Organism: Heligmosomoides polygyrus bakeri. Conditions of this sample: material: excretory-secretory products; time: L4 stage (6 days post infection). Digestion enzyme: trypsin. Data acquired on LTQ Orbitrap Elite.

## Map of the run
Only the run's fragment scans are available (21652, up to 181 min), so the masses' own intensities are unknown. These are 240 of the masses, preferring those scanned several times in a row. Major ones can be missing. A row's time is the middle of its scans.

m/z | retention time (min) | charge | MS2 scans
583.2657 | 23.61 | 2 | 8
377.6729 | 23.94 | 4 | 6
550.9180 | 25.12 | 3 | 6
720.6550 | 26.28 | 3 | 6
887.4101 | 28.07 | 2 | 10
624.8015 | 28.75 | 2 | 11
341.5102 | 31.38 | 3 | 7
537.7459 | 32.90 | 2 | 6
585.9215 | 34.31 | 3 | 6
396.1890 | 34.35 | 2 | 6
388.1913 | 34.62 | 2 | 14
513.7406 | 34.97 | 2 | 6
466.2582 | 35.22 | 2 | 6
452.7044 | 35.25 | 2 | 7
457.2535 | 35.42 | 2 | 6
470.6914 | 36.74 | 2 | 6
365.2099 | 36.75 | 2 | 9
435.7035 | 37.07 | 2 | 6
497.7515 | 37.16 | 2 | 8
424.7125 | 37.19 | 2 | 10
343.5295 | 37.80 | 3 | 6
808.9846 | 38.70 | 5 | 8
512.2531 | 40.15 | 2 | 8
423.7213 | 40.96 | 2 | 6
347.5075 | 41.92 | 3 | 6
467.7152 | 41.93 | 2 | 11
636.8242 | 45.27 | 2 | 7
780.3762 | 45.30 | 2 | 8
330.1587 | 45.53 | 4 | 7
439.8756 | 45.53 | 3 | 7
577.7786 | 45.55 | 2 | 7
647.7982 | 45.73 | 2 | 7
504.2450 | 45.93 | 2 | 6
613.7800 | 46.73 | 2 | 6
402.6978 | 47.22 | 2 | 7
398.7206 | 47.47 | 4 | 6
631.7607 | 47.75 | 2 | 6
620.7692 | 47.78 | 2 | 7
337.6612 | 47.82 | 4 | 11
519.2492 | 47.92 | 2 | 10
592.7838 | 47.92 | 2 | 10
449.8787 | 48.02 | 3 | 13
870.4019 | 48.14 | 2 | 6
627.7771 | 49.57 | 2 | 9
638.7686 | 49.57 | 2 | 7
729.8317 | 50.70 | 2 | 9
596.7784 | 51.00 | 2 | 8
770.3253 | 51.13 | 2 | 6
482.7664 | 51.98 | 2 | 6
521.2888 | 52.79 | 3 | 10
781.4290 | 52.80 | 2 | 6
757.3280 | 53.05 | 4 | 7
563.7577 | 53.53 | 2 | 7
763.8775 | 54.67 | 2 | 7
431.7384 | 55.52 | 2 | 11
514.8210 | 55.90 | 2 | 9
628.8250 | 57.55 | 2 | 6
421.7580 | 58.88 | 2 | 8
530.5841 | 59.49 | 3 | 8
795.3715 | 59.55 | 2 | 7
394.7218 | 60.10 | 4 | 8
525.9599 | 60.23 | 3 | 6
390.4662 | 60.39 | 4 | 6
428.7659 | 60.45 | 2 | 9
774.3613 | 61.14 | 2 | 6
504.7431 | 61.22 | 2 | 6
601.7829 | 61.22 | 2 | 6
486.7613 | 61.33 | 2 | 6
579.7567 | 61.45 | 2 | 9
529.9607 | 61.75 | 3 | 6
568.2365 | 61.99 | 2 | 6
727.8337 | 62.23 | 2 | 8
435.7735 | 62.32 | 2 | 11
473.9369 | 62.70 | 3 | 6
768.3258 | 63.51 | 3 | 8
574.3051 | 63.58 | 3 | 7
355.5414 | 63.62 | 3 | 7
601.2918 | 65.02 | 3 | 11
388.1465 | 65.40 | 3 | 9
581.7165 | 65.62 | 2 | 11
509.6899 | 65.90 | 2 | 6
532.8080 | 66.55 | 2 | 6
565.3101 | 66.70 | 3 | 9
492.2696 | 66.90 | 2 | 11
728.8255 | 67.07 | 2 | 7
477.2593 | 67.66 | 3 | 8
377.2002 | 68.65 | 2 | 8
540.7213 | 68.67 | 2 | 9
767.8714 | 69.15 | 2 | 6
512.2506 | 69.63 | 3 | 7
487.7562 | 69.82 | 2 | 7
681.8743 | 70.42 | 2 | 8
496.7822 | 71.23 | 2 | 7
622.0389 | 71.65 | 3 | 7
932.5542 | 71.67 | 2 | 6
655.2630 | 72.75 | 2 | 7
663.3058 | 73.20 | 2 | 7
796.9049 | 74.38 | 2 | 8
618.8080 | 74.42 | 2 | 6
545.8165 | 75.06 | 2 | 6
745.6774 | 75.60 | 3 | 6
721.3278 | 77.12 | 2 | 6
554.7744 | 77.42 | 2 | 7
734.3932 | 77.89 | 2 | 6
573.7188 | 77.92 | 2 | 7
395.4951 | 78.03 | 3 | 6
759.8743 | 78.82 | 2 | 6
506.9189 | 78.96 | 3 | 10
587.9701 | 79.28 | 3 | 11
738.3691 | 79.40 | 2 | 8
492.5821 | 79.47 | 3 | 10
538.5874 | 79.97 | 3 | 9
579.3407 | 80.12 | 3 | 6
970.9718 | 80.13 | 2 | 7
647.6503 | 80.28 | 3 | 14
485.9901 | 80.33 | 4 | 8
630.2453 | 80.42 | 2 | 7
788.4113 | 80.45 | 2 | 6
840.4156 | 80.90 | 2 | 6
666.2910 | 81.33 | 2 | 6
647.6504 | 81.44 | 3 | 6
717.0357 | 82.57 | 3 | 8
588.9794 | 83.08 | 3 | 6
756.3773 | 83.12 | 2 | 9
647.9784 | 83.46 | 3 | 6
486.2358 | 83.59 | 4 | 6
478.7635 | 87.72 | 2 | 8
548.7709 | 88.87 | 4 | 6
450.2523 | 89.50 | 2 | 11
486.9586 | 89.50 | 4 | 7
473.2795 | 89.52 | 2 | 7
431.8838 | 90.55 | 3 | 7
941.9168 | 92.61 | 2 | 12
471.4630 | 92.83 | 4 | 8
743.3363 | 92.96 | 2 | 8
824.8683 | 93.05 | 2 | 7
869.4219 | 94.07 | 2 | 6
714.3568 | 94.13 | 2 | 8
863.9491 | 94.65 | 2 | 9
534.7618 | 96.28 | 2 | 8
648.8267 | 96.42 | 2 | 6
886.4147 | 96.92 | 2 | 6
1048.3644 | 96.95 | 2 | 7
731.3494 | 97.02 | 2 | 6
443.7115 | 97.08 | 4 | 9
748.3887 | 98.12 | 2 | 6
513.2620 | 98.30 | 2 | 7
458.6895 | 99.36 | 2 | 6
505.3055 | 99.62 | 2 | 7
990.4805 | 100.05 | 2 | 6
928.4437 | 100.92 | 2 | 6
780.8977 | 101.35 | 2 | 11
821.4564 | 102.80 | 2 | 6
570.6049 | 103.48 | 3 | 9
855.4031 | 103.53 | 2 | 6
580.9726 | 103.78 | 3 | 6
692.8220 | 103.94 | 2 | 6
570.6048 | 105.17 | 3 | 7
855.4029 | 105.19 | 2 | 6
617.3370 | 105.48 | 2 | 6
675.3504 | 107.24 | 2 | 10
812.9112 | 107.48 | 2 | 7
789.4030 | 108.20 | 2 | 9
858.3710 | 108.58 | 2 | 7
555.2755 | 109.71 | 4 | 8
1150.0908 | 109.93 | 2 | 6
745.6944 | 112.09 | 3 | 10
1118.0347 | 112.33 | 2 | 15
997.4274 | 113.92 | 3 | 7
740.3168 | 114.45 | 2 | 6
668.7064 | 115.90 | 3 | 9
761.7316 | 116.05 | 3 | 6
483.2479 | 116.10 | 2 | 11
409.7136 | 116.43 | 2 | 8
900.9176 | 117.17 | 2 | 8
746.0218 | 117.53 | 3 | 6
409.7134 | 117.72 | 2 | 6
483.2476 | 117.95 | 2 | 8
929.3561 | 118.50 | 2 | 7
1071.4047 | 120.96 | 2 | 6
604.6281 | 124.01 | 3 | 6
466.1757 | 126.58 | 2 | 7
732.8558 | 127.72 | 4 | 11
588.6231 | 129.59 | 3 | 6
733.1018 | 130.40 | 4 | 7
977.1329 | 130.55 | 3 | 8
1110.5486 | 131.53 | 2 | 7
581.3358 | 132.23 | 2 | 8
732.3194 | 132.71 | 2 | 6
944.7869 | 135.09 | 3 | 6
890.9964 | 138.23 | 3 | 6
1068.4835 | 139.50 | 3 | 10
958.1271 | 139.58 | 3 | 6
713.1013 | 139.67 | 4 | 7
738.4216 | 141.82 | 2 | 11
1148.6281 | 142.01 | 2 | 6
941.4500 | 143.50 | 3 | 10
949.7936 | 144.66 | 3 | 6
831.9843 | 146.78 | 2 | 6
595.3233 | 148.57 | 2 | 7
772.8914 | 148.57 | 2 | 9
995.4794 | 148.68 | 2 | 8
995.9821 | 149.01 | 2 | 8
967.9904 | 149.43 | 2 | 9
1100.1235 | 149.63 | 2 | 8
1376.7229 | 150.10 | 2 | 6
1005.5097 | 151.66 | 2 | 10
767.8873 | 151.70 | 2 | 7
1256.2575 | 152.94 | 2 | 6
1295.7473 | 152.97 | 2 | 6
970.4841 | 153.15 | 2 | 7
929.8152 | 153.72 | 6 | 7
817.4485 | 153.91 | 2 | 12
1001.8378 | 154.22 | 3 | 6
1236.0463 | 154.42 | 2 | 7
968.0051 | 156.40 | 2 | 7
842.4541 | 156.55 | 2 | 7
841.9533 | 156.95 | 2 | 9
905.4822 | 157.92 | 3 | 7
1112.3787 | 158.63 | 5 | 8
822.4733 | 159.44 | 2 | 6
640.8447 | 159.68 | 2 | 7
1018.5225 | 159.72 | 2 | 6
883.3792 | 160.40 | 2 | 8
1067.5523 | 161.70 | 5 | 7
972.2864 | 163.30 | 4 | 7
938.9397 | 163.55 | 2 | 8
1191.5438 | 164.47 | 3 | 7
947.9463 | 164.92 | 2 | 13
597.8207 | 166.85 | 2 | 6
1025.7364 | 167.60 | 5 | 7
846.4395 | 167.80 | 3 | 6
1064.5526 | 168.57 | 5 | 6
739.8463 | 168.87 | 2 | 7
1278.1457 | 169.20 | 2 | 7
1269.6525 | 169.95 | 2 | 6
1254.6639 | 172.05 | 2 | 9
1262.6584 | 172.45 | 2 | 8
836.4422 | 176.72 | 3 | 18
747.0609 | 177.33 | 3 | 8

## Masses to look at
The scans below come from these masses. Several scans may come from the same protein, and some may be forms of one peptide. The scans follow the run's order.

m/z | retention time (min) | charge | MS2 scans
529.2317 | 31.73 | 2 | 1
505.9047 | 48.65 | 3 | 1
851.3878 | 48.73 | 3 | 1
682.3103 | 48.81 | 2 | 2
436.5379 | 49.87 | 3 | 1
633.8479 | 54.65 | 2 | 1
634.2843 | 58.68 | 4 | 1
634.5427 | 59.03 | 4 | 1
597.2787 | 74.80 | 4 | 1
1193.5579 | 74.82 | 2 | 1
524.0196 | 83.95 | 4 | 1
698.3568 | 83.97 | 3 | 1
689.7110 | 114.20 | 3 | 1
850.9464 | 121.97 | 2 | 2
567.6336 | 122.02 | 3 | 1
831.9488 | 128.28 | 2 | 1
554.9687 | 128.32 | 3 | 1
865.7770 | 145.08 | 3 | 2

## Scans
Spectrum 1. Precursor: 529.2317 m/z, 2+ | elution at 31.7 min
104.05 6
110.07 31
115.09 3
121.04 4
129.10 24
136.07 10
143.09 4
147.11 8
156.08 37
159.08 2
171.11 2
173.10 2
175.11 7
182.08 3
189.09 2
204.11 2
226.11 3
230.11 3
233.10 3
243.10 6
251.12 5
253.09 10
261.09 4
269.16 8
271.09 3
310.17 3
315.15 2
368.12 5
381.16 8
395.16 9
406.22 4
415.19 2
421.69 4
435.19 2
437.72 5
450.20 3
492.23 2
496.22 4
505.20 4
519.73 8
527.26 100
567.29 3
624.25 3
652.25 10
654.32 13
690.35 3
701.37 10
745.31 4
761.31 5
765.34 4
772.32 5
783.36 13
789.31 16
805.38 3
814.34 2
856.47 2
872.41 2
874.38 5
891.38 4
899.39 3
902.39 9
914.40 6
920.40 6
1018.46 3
Annotated peaks:
156.08 y1
110.07 imm H
789.31 b6
652.25 b5
253.09 b2
395.16 b6^2
902.39 b7
269.16 y2
920.40 y7
761.31 a6
368.12 b3
406.22 y3
624.25 a5
690.35 y5
Best candidate: HDDHFHIH (confident)
From: Galectin (HPBE_LOCUS11953, A0A183FUQ2)

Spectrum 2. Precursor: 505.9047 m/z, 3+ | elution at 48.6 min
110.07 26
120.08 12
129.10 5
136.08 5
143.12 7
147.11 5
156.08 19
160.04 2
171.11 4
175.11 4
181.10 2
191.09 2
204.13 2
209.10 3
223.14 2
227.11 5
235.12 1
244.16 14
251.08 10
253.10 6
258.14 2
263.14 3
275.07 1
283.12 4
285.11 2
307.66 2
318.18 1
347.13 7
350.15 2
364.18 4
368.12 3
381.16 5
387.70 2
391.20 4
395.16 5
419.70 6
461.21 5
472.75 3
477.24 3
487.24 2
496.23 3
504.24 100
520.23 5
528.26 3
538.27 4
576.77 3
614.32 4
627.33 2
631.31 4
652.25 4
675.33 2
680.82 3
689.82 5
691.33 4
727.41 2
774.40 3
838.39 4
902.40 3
Compared with scan 1, the neutral mass is about 458.24 Da heavier. The peaks in common include that scan's b3, b5, b6^2, b7 and y1. Shifted by that mass: scan 1's y2 to 727.41 (y6 here).
Annotated peaks:
110.07 imm H
156.08 y1
120.08 imm F
227.11 y2
689.82 y11^2
395.16 b6^2
520.23 b8^2
614.32 y5
364.18 y3
652.25 b5
368.12 b3
576.77 b9^2
680.82 b11^2
209.10 y2-H2O
902.40 b7
727.41 y6
307.66 y5^2
Best candidate: HDDHFHIHIHAH (confident)
From: Galectin (HPBE_LOCUS11953, A0A183FUQ2)

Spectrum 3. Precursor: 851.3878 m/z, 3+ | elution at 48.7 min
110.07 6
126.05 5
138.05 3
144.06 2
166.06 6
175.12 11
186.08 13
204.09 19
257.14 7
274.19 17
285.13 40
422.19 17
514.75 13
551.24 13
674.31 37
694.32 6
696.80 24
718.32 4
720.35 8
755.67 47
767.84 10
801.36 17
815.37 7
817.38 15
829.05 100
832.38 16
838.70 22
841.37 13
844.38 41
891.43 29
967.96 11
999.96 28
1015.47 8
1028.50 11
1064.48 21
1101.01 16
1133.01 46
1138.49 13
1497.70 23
Annotated peaks:
829.05 parent-CH4SO^3
755.67 y20^3
1133.01 y20^2
844.38 parent-H2O^3
285.13 b2
891.43 y8
999.96 y18^2
1064.48 y19^2
801.36 y21^3
422.19 b3
274.19 y2
1101.01 y20-CH4SO^2
514.75 y9^2
551.24 b4
1138.49 b20^2
1028.50 y9
967.96 y18-CH4SO^2
175.12 y1
767.84 y14^2
1015.47 b8
257.14 a2
694.32 y13^2
110.07 imm H
Best candidate: FHHEHEVVM[Oxidation]NSASHGSWGTEVR selected as M+3 (fairly confident)
From: Galectin (HPBE_LOCUS11953, A0A183FUQ2)

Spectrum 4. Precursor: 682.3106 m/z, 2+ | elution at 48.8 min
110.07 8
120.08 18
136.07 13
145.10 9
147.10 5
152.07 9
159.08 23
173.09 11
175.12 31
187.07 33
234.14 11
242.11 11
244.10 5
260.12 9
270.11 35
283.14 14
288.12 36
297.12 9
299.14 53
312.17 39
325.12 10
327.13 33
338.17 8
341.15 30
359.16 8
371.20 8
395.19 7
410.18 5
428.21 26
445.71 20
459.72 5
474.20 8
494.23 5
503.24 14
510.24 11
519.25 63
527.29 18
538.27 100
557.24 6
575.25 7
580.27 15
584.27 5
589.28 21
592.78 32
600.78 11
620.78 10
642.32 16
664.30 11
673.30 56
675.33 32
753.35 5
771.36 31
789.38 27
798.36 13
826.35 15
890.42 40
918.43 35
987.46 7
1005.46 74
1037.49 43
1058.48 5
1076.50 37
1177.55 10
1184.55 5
Annotated peaks:
1005.46 y9
673.30 parent-H2O^2
1076.50 y10
288.12 b3
918.43 y8
270.11 b3-H2O
187.07 b2
771.36 y7
341.15 b4-H2O
159.08 a2
589.28 y11^2
527.29 y5
120.08 imm F
642.32 y6
580.27 y11-H2O^2
503.24 y9^2
234.14 y2
173.09 AT internal
1177.55 y11
260.12 a3
145.10 AT-CO internal
359.16 b4
371.20 y3
110.07 imm H
987.46 y9-H2O
575.25 b6-H2O
459.72 y8^2
753.35 y7-H2O
1058.48 y10-H2O
494.23 y9-H2O^2
Best candidate: DATASFEDVGHSK (confident)
From: Cytochrome b5 heme-binding domain-containing protein (HPBE_LOCUS4285, A0A183FDG7)

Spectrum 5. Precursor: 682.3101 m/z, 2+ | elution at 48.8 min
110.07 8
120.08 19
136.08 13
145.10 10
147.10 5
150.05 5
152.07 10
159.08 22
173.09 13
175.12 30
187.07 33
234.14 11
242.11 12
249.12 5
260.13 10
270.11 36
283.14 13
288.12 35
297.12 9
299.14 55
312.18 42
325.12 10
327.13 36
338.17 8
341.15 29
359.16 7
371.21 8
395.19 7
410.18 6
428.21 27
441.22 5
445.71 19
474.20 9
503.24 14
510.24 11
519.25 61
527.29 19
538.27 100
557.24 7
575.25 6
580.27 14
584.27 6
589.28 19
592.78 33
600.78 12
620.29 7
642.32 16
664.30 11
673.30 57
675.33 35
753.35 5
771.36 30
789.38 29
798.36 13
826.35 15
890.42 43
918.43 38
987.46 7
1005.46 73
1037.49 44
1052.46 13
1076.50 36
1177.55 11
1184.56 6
The same precursor as scan 4 and at about the same time. The peaks in common include scan 4's y6, y7, y8, y9, y9^2, y10, y11 and y11^2.
Annotated peaks:
1005.46 y9
673.30 parent-H2O^2
918.43 y8
1076.50 y10
270.11 b3-H2O
288.12 b3
187.07 b2
771.36 y7
341.15 b4-H2O
159.08 a2
120.08 imm F
589.28 y11^2
642.32 y6
503.24 y9^2
580.27 y11-H2O^2
173.09 AT internal
234.14 y2
1177.55 y11
145.10 AT-CO internal
260.13 a3
110.07 imm H
371.21 y3
359.16 b4
987.46 y9-H2O
575.25 b6-H2O
753.35 y7-H2O
Best candidate: DATASFEDVGHSK (confident)
From: Cytochrome b5 heme-binding domain-containing protein (HPBE_LOCUS4285, A0A183FDG7)

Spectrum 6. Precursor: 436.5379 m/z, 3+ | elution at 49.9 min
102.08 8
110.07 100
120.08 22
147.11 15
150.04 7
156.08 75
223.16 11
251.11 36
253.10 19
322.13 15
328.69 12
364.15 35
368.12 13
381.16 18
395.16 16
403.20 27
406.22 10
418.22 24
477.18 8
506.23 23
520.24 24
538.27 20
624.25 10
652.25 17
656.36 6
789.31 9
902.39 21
Relative to scan 2, this peptide measures about 208.10 Da lighter. Shared peaks include scan 2's b3, b5, b6^2, b7, b8^2 and y1. Moved by the same mass: scan 2's y5 to 406.22 (y3 here).
Annotated peaks:
110.07 imm H
156.08 y1
520.24 b8^2
120.08 imm F
902.39 b7
652.25 b5
395.16 b6^2
368.12 b3
328.69 y5^2
406.22 y3
624.25 a5
789.31 b6
656.36 y5
Best candidate: HDDHFHIHIH (confident)
From: Galectin (HPBE_LOCUS11953, A0A183FUQ2)

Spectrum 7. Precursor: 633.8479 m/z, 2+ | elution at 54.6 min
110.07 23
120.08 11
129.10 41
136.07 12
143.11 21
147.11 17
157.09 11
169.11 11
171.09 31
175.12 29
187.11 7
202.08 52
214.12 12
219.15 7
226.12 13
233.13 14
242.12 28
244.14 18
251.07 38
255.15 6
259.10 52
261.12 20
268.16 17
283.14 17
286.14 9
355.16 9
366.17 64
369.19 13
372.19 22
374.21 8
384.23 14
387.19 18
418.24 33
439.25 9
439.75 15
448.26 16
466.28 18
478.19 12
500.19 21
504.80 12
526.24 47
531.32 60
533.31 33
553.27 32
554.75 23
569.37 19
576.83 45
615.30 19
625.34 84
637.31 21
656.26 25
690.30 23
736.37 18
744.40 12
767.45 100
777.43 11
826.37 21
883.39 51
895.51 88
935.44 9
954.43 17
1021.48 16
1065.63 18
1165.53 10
Annotated peaks:
767.45 y7
895.51 y8
625.34 parent-NH3^2
531.32 y5
259.10 b3
202.08 b2
576.83 y11^2
418.24 y4
533.31 y10^2
175.12 y1
110.07 imm H
372.19 b4
637.31 b6
1065.63 y10
736.37 b7
448.26 y8^2
439.75 y8-NH3^2
384.23 y7^2
504.80 y9^2
439.25 y8-H2O^2
355.16 b4-NH3
Best candidate: NSGIQHVIATAR (confident)
From: NAD(P)-binding protein (HPBE_LOCUS7101, A0A183FJC2)

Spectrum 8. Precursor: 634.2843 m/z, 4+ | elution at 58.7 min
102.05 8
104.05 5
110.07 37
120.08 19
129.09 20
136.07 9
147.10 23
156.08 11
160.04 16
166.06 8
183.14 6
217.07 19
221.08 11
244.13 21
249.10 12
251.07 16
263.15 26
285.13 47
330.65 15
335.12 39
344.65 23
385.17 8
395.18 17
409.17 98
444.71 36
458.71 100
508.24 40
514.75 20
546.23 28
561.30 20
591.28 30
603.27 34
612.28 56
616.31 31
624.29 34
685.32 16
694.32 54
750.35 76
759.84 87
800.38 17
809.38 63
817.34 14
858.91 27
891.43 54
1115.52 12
Annotated peaks:
458.71 b7^2
409.17 b6^2
759.84 y14^2
809.38 y15^2
891.43 y8
694.32 y13^2
285.13 b2
508.24 b8^2
110.07 imm H
858.91 y16^2
344.65 b5^2
244.13 y4-NH3^2
514.75 y9^2
561.30 y5
120.08 imm F
800.38 y15-H2O^2
685.32 y13-H2O^2
817.34 b6
1115.52 y10
102.05 imm E
104.05 imm M
Best candidate: FHHEHEVVMNSASHGSWGTEVR selected as M+1 (fairly confident)
From: Galectin (HPBE_LOCUS11953, A0A183FUQ2)

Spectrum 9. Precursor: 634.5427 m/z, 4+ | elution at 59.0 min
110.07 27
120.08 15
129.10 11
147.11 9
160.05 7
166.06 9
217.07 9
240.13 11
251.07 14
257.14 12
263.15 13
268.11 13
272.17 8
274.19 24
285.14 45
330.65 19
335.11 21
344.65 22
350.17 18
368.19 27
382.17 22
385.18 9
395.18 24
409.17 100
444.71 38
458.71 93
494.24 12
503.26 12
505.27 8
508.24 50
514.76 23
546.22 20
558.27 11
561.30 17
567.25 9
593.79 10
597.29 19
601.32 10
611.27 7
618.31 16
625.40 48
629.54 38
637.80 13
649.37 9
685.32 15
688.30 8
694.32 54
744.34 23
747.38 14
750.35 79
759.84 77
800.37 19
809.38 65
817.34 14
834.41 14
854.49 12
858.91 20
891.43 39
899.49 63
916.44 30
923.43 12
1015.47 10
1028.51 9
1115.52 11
Annotated peaks:
409.17 b6^2
458.71 b7^2
759.84 y14^2
809.38 y15^2
694.32 y13^2
508.24 b8^2
285.14 b2
891.43 y8
629.54 parent-H2O^4
110.07 imm H
274.19 y2
344.65 b5^2
858.91 y16^2
800.37 y15-H2O^2
561.30 y5
685.32 y13-H2O^2
120.08 imm F
747.38 y6
834.41 y7
817.34 b6
923.43 y17^2
558.27 y10^2
1115.52 y10
1015.47 b8
593.79 y11^2
567.25 b15^3
688.30 b5
Best candidate: FHHEHEVVMNSASHGSWGTEVR selected as M+2 (confident)
From: Galectin (HPBE_LOCUS11953, A0A183FUQ2)

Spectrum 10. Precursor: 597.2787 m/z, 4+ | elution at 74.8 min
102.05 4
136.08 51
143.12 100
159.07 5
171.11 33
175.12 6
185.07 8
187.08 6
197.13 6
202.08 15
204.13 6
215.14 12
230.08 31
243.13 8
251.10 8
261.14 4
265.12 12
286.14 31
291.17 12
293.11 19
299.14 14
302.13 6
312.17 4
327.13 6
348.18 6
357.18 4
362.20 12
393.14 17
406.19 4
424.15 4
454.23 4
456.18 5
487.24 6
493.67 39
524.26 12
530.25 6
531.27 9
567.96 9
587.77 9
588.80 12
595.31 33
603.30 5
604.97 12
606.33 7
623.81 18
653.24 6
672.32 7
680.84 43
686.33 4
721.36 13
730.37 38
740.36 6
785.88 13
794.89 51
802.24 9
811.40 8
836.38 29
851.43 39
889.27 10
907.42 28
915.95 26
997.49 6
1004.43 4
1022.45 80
Annotated peaks:
794.89 y13^2
136.08 imm Y
680.84 y11^2
851.43 y14^2
730.37 y12^2
230.08 b2
915.95 y15^2
293.11 YE internal
623.81 y10^2
393.14 b3
202.08 a2
299.14 YY-CO internal
785.88 y13-H2O^2
265.12 YE-CO internal
215.14 EI-CO internal
567.96 y14^3
531.27 y8^2
243.13 EI internal
811.40 y6
672.32 y11-NH3^2
997.49 y16^2
487.24 y12^3
175.12 y1
327.13 YY internal
740.36 y5
603.30 y4
456.18 YYE internal
102.05 imm E
454.23 y11^3
406.19 YEI internal
Best candidate: NDYYEIEVNGQHLAHYQHR (confident)
From: Galectin (HPBE_LOCUS11953, A0A183FUQ2)

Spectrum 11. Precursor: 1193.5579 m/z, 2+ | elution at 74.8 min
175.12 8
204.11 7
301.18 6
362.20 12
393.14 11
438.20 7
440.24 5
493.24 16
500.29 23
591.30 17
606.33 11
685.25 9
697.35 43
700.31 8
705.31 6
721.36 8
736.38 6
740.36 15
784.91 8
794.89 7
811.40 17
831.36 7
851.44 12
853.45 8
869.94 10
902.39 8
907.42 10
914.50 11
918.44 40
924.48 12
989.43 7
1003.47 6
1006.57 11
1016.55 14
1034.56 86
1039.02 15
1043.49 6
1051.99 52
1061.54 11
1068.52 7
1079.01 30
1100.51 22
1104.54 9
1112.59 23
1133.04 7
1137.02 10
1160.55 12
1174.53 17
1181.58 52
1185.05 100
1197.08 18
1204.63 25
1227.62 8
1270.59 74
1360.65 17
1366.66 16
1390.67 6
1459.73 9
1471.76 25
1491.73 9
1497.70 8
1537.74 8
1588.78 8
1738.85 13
Same neutral mass as scan 10, in a different charge state and at about the same time. Recurring here: scan 10's b3, y1, y5, y6, y13^2 and y14^2.
Annotated peaks:
1185.05 parent-NH3^2
1079.01 y17^2
811.40 y6
1360.65 y11
740.36 y5
851.44 y14^2
924.48 y7
393.14 b3
1061.54 y8
685.25 b5
1459.73 y12
1588.78 y13
175.12 y1
794.89 y13^2
440.24 y3
Best candidate: NDYYEIEVNGQHLAHYQHR (fairly confident)
From: Galectin (HPBE_LOCUS11953, A0A183FUQ2)

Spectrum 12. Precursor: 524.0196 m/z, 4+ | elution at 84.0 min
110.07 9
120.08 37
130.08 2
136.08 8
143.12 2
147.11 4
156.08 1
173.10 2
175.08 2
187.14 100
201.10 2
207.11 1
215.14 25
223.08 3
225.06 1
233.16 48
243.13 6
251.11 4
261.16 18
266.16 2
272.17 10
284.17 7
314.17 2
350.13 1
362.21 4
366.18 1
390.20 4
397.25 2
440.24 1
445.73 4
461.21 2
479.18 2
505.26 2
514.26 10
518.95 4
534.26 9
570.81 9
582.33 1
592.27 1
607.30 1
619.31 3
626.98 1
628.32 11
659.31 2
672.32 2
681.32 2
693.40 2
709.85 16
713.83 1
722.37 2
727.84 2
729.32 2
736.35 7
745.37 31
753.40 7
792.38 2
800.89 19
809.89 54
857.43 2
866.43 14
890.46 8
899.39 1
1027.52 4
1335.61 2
Annotated peaks:
187.14 a2
809.89 y14^2
233.16 IF-CO internal
120.08 imm F
745.37 y13^2
215.14 b2
800.89 y14-H2O^2
261.16 IF internal
709.85 y12^2
866.43 y15^2
628.32 y11^2
514.26 y9^2
570.81 y10^2
110.07 imm H
890.46 y8
136.08 imm Y
753.40 y7
284.17 y2
243.13 LE internal
445.73 y8^2
390.20 FLE internal
362.21 b3
1027.52 y9
147.11 y1
619.31 y11-H2O^2
266.16 y2-H2O
479.18 EAYD internal
857.43 y15-H2O^2
314.17 LEA internal
350.13 AYD internal
366.18 DIH internal
626.98 y16^3
582.33 y5
Best candidate: TIFLEAYDIHHGNGQLHK (confident)
From: Spherulation-specific family 4 (HPBE_LOCUS22514, A0A183GIP3)

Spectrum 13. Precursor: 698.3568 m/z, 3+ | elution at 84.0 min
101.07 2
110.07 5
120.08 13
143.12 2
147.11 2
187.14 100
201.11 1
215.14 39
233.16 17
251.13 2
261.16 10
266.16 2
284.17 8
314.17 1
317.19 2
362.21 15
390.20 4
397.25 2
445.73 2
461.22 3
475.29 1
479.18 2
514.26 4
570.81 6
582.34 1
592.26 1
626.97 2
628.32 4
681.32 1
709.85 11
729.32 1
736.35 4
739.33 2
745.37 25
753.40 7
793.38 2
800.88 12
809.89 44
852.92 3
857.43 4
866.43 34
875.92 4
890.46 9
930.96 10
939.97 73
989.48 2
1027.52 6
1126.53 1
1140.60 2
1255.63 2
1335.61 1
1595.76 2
The same neutral mass as scan 12, at another charge and at about the same time. Recurring here: scan 12's y9, y9^2, y10^2, y11^2, y12^2, y13^2, y14^2 and y15^2.
Annotated peaks:
187.14 a2
939.97 y16^2
809.89 y14^2
215.14 b2
866.43 y15^2
745.37 y13^2
233.16 IF-CO internal
362.21 b3
120.08 imm F
800.88 y14-H2O^2
709.85 y12^2
930.96 y16-H2O^2
261.16 IF internal
890.46 y8
284.17 y2
753.40 y7
1027.52 y9
570.81 y10^2
110.07 imm H
390.20 FLE internal
514.26 y9^2
628.32 y11^2
857.43 y15-H2O^2
266.16 y2-H2O
101.07 imm Q
1140.60 y10
147.11 y1
1255.63 y11
397.25 y3
445.73 y8^2
479.18 EAYD internal
475.29 b4
314.17 LEA internal
582.34 y5
Best candidate: TIFLEAYDIHHGNGQLHK (confident)
From: Spherulation-specific family 4 (HPBE_LOCUS22514, A0A183GIP3)

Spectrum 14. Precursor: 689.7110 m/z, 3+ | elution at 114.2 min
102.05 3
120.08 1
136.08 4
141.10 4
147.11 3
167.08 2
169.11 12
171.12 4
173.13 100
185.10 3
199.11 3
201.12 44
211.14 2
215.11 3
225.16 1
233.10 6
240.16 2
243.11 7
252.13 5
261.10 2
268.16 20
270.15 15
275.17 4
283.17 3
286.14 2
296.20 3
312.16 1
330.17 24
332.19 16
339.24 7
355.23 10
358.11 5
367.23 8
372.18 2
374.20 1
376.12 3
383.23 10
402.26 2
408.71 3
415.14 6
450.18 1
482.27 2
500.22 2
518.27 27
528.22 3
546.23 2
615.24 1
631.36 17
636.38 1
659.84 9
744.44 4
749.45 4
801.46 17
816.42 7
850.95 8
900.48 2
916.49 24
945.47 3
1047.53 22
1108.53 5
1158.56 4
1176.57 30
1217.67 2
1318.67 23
Annotated peaks:
1318.67 y11
268.16 b3
659.84 y11^2
367.23 b4
850.95 y15^2
816.42 y7
339.24 a4
1108.53 y9
141.10 a2
136.08 imm Y
749.45 b8
102.05 imm E
147.11 y1
945.47 y8
408.71 y7^2
900.48 y16^2
636.38 b7
450.18 y4
Best candidate: APVVPTAIPIYEPLRPGC[Methylthio]K (confident)
From: Galectin (HPBE_LOCUS11953, A0A183FUQ2)

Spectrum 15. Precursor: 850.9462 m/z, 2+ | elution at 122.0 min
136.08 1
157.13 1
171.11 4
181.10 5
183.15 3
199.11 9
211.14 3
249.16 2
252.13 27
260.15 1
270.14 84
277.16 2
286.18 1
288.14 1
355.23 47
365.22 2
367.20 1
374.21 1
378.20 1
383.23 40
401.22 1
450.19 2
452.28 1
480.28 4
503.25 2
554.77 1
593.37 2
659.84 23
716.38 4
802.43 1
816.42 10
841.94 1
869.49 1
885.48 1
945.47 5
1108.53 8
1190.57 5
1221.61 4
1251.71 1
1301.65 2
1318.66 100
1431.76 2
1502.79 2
Relative to scan 14, the neutral mass is about 366.23 Da lighter. The peaks in common include that scan's y4, y7, y8, y9, y11 and y11^2. Shifted by that mass: that scan's b7 to 270.14 (b3 here).
Annotated peaks:
1318.66 y11
270.14 b3
355.23 a4
383.23 b4
252.13 b3-H2O
659.84 y11^2
816.42 y7
199.11 b2
1108.53 y9
945.47 y8
181.10 b2-H2O
716.38 y12^2
1221.61 y10
480.28 b5
211.14 IP internal
450.19 y4
503.25 PIYE internal
1431.76 y12
1502.79 y13
365.22 b4-H2O
1301.65 y11-NH3
593.37 b6
374.21 PIY internal
136.08 imm Y
841.94 parent-H2O^2
1251.71 b11
286.18 TAI internal
554.77 y9^2
885.48 b8
802.43 y14^2
Best candidate: PTAIPIYEPLRPGC[Methylthio]K (confident)
From: Galectin (HPBE_LOCUS11953, A0A183FUQ2)

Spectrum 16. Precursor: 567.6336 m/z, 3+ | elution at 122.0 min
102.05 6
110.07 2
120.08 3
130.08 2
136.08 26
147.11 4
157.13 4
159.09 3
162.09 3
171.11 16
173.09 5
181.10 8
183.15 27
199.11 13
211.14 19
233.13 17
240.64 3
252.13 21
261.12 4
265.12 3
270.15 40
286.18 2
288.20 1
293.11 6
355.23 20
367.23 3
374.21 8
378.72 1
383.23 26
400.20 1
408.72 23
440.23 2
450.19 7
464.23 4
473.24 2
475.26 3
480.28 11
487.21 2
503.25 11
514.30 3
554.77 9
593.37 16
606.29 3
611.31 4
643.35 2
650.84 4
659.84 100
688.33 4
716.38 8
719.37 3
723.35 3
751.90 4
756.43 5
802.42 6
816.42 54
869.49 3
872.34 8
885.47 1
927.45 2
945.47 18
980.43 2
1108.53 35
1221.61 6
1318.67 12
The same neutral mass as scan 15, at another charge and at about the same time. Shared peaks include that scan's y8, y9, y9^2, y10, y11, y11^2, y12^2 and y14^2.
Annotated peaks:
659.84 y11^2
816.42 y7
270.15 b3
1108.53 y9
183.15 IP-CO internal
383.23 b4
136.08 imm Y
408.72 y7^2
252.13 b3-H2O
355.23 a4
211.14 IP internal
945.47 y8
593.37 b6
171.11 a2
199.11 b2
1318.67 y11
480.28 b5
503.25 PIYE internal
554.77 y9^2
374.21 PIY internal
716.38 y12^2
181.10 b2-H2O
450.19 y4
1221.61 y10
802.42 y14^2
293.11 YE internal
102.05 imm E
173.09 TA internal
756.43 b7
751.90 y13^2
611.31 y10^2
650.84 y11-H2O^2
464.23 y8-H2O^2
147.11 y1
719.37 y6
606.29 y5
265.12 YE-CO internal
286.18 TAI internal
473.24 y8^2
927.45 y8-H2O
885.47 b8
400.20 y7-NH3^2
Best candidate: PTAIPIYEPLRPGC[Methylthio]K (confident)
From: Galectin (HPBE_LOCUS11953, A0A183FUQ2)

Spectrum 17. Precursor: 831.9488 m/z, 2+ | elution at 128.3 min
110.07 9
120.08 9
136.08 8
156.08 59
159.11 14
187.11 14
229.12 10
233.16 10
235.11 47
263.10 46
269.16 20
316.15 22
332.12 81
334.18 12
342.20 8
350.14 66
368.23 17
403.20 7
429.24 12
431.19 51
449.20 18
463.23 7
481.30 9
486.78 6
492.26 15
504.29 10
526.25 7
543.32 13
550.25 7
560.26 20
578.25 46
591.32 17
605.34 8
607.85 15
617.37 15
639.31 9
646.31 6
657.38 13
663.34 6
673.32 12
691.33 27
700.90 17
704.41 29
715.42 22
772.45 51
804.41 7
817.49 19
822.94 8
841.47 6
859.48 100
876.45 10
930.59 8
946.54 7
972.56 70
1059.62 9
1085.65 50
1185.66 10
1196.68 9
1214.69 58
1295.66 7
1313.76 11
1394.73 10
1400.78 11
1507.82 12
Annotated peaks:
859.48 y8
332.12 b3-H2O
972.56 y9
350.14 b3
156.08 y1
1214.69 y11
431.19 b4-H2O
772.45 y7
1085.65 y10
235.11 a2
263.10 b2
578.25 b5
691.33 b6
715.42 y6
316.15 SVE internal
269.16 y2
449.20 b4
368.23 y3
700.90 y13^2
607.85 y11^2
187.11 SV internal
657.38 y12^2
673.32 b6-H2O
429.24 SVEL internal
1507.82 b14
334.18 FSV internal
1313.76 y12
1400.78 y13
229.12 VE internal
1394.73 b13
1196.68 y11-H2O
110.07 imm H
120.08 imm F
342.20 VEL internal
822.94 parent-H2O^2
550.25 a5
804.41 b7
1295.66 b12
486.78 y9^2
663.34 a6
841.47 y8-H2O
Best candidate: DFSVELLSGPHIVLH (confident)
From: Galectin (HPBE_LOCUS11953, A0A183FUQ2)

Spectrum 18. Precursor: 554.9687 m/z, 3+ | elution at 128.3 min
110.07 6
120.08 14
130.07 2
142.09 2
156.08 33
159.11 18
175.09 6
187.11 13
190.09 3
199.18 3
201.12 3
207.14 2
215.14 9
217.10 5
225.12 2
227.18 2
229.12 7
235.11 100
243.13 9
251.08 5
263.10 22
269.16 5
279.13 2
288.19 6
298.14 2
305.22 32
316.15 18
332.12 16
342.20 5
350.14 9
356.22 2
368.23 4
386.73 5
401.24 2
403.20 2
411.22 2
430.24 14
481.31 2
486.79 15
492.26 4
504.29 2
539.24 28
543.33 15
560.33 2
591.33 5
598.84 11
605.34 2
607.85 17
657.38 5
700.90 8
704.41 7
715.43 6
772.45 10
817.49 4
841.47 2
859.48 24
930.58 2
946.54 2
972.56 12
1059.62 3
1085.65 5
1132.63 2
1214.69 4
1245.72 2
The same neutral mass as scan 17, in a different charge state and at about the same time. The peaks in common include scan 17's y8, y9, y9^2, y10, y11, y11^2, y12^2 and y13^2.
Annotated peaks:
235.11 a2
859.48 y8
263.10 b2
316.15 SVE internal
159.11 SV-CO internal
607.85 y11^2
332.12 b3-H2O
543.33 y10^2
486.79 y9^2
430.24 y8^2
120.08 imm F
187.11 SV internal
972.56 y9
598.84 y11-H2O^2
772.45 y7
350.14 b3
243.13 EL internal
700.90 y13^2
229.12 VE internal
110.07 imm H
715.43 y6
269.16 y2
386.73 y7^2
657.38 y12^2
1085.65 y10
342.20 VEL internal
368.23 y3
1214.69 y11
201.12 LS internal
199.18 LL-CO internal
481.31 y4
227.18 LL internal
356.22 ELL internal
841.47 y8-H2O
298.14 SVE-H2O internal
225.12 EL-H2O internal
Best candidate: DFSVELLSGPHIVLH (confident)
From: Galectin (HPBE_LOCUS11953, A0A183FUQ2)

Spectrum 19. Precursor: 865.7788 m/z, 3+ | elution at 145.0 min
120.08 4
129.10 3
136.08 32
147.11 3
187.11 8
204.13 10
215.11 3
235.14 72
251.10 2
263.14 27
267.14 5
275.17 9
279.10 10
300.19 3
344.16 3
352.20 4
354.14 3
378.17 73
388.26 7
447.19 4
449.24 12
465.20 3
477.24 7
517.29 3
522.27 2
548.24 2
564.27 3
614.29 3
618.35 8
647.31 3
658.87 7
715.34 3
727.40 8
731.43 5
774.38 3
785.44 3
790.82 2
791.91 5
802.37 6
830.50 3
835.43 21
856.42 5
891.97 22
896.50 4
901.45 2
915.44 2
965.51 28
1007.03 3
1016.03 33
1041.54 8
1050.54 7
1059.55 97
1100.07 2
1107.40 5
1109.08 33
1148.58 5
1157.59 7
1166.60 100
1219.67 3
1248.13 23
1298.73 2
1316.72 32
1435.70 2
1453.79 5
Annotated peaks:
1166.60 y22^2
1059.55 y20^2
378.17 b3
235.14 a2
1109.08 y21^2
1016.03 y19^2
136.08 imm Y
1316.72 y13
965.51 y18^2
263.14 b2
1248.13 y23^2
891.97 y17^2
835.43 y16^2
449.24 a4
204.13 y2
279.10 YD internal
275.17 y3
618.35 y6
727.40 y14^2
187.11 y2-NH3
477.24 b4
1050.54 y20-H2O^2
388.26 y4
658.87 y13^2
1157.59 y22-H2O^2
791.91 y15^2
731.43 y7
1453.79 y14
120.08 imm F
1219.67 y12
354.14 SEH internal
564.27 b5
830.50 y8
465.20 YDVS internal
147.11 y1
129.10 y1-H2O
1007.03 y19-H2O^2
647.31 b6-H2O
517.29 y5
1100.07 y21-H2O^2
Best candidate: VYDVSTFLSEHPGGFQVITELAGK selected as M+1 (confident)
From: Cytochrome b5 heme-binding domain-containing protein (HPBE_LOCUS4285, A0A183FDG7)

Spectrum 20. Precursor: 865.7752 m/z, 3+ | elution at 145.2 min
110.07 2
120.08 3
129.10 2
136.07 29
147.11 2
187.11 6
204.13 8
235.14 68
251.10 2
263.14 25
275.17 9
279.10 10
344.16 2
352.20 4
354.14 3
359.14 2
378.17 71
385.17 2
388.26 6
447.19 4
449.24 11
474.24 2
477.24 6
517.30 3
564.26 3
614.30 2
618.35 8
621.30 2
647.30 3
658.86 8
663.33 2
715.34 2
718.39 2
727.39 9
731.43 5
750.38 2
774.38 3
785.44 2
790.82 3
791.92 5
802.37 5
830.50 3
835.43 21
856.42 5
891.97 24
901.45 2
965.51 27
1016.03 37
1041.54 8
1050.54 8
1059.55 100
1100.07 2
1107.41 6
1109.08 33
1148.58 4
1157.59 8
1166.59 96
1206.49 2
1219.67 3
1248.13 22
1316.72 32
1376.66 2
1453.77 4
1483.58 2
Annotated peaks:
1059.55 y20^2
1166.59 y22^2
378.17 b3
235.14 a2
1016.03 y19^2
1109.08 y21^2
1316.72 y13
136.07 imm Y
965.51 y18^2
263.14 b2
891.97 y17^2
1248.13 y23^2
835.43 y16^2
449.24 a4
279.10 YD internal
727.39 y14^2
275.17 y3
204.13 y2
1050.54 y20-H2O^2
658.86 y13^2
618.35 y6
1157.59 y22-H2O^2
388.26 y4
477.24 b4
187.11 y2-NH3
731.43 y7
791.92 y15^2
1453.77 y14
517.30 y5
1219.67 y12
564.26 b5
830.50 y8
120.08 imm F
647.30 b6-H2O
354.14 SEH internal
129.10 y1-H2O
1100.07 y21-H2O^2
147.11 y1
110.07 imm H
718.39 y14-H2O^2
Best candidate: VYDVSTFLSEHPGGFQVITELAGK selected as M+1 (confident)
From: Cytochrome b5 heme-binding domain-containing protein (HPBE_LOCUS4285, A0A183FDG7)

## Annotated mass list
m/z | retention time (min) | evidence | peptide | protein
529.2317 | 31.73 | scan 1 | HDDHFHIH | Galectin (A0A183FUQ2)
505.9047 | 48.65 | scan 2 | HDDHFHIHIHAH | Galectin (A0A183FUQ2)
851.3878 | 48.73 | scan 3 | FHHEHEVVM[Oxidation]NSASHGSWGTEVR selected as M+3 | Galectin (A0A183FUQ2)
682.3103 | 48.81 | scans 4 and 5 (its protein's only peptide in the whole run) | DATASFEDVGHSK | Cytochrome b5 heme-binding domain-containing protein (A0A183FDG7) (rests on one peptide)
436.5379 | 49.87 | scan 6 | HDDHFHIHIH | Galectin (A0A183FUQ2)
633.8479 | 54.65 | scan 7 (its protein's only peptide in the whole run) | NSGIQHVIATAR | NAD(P)-binding protein (A0A183FJC2) (rests on one peptide)
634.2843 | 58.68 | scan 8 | FHHEHEVVMNSASHGSWGTEVR selected as M+1 | Galectin (A0A183FUQ2)
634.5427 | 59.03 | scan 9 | FHHEHEVVMNSASHGSWGTEVR selected as M+2 | Galectin (A0A183FUQ2)
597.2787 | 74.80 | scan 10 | NDYYEIEVNGQHLAHYQHR | Galectin (A0A183FUQ2)
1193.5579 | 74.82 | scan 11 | NDYYEIEVNGQHLAHYQHR | Galectin (A0A183FUQ2)
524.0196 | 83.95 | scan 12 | TIFLEAYDIHHGNGQLHK | Spherulation-specific family 4 (A0A183GIP3)
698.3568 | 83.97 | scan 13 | TIFLEAYDIHHGNGQLHK | Spherulation-specific family 4 (A0A183GIP3)
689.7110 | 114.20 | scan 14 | APVVPTAIPIYEPLRPGC[Methylthio]K | Galectin (A0A183FUQ2)
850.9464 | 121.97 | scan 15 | PTAIPIYEPLRPGC[Methylthio]K | Galectin (A0A183FUQ2)
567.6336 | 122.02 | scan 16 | PTAIPIYEPLRPGC[Methylthio]K | Galectin (A0A183FUQ2)
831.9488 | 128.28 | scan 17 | DFSVELLSGPHIVLH | Galectin (A0A183FUQ2)
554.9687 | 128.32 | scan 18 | DFSVELLSGPHIVLH | Galectin (A0A183FUQ2)
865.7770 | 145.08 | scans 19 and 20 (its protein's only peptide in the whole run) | VYDVSTFLSEHPGGFQVITELAGK selected as M+1 | Cytochrome b5 heme-binding domain-containing protein (A0A183FDG7) (rests on one peptide)

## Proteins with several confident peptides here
- Scans 1, 2, 3, 6, 8, 9, 10, 11, 14, 15, 16, 17 and 18: 8 peptides of Galectin (HPBE_LOCUS11953, A0A183FUQ2). These scans cover residues 6-24, 38-52, 57-78 and 85-115 of its 151 residues.
- Scans 4, 5, 19 and 20: 2 peptides of Cytochrome b5 heme-binding domain-containing protein (HPBE_LOCUS4285, A0A183FDG7). These scans cover residues 30-66 of its 141 residues.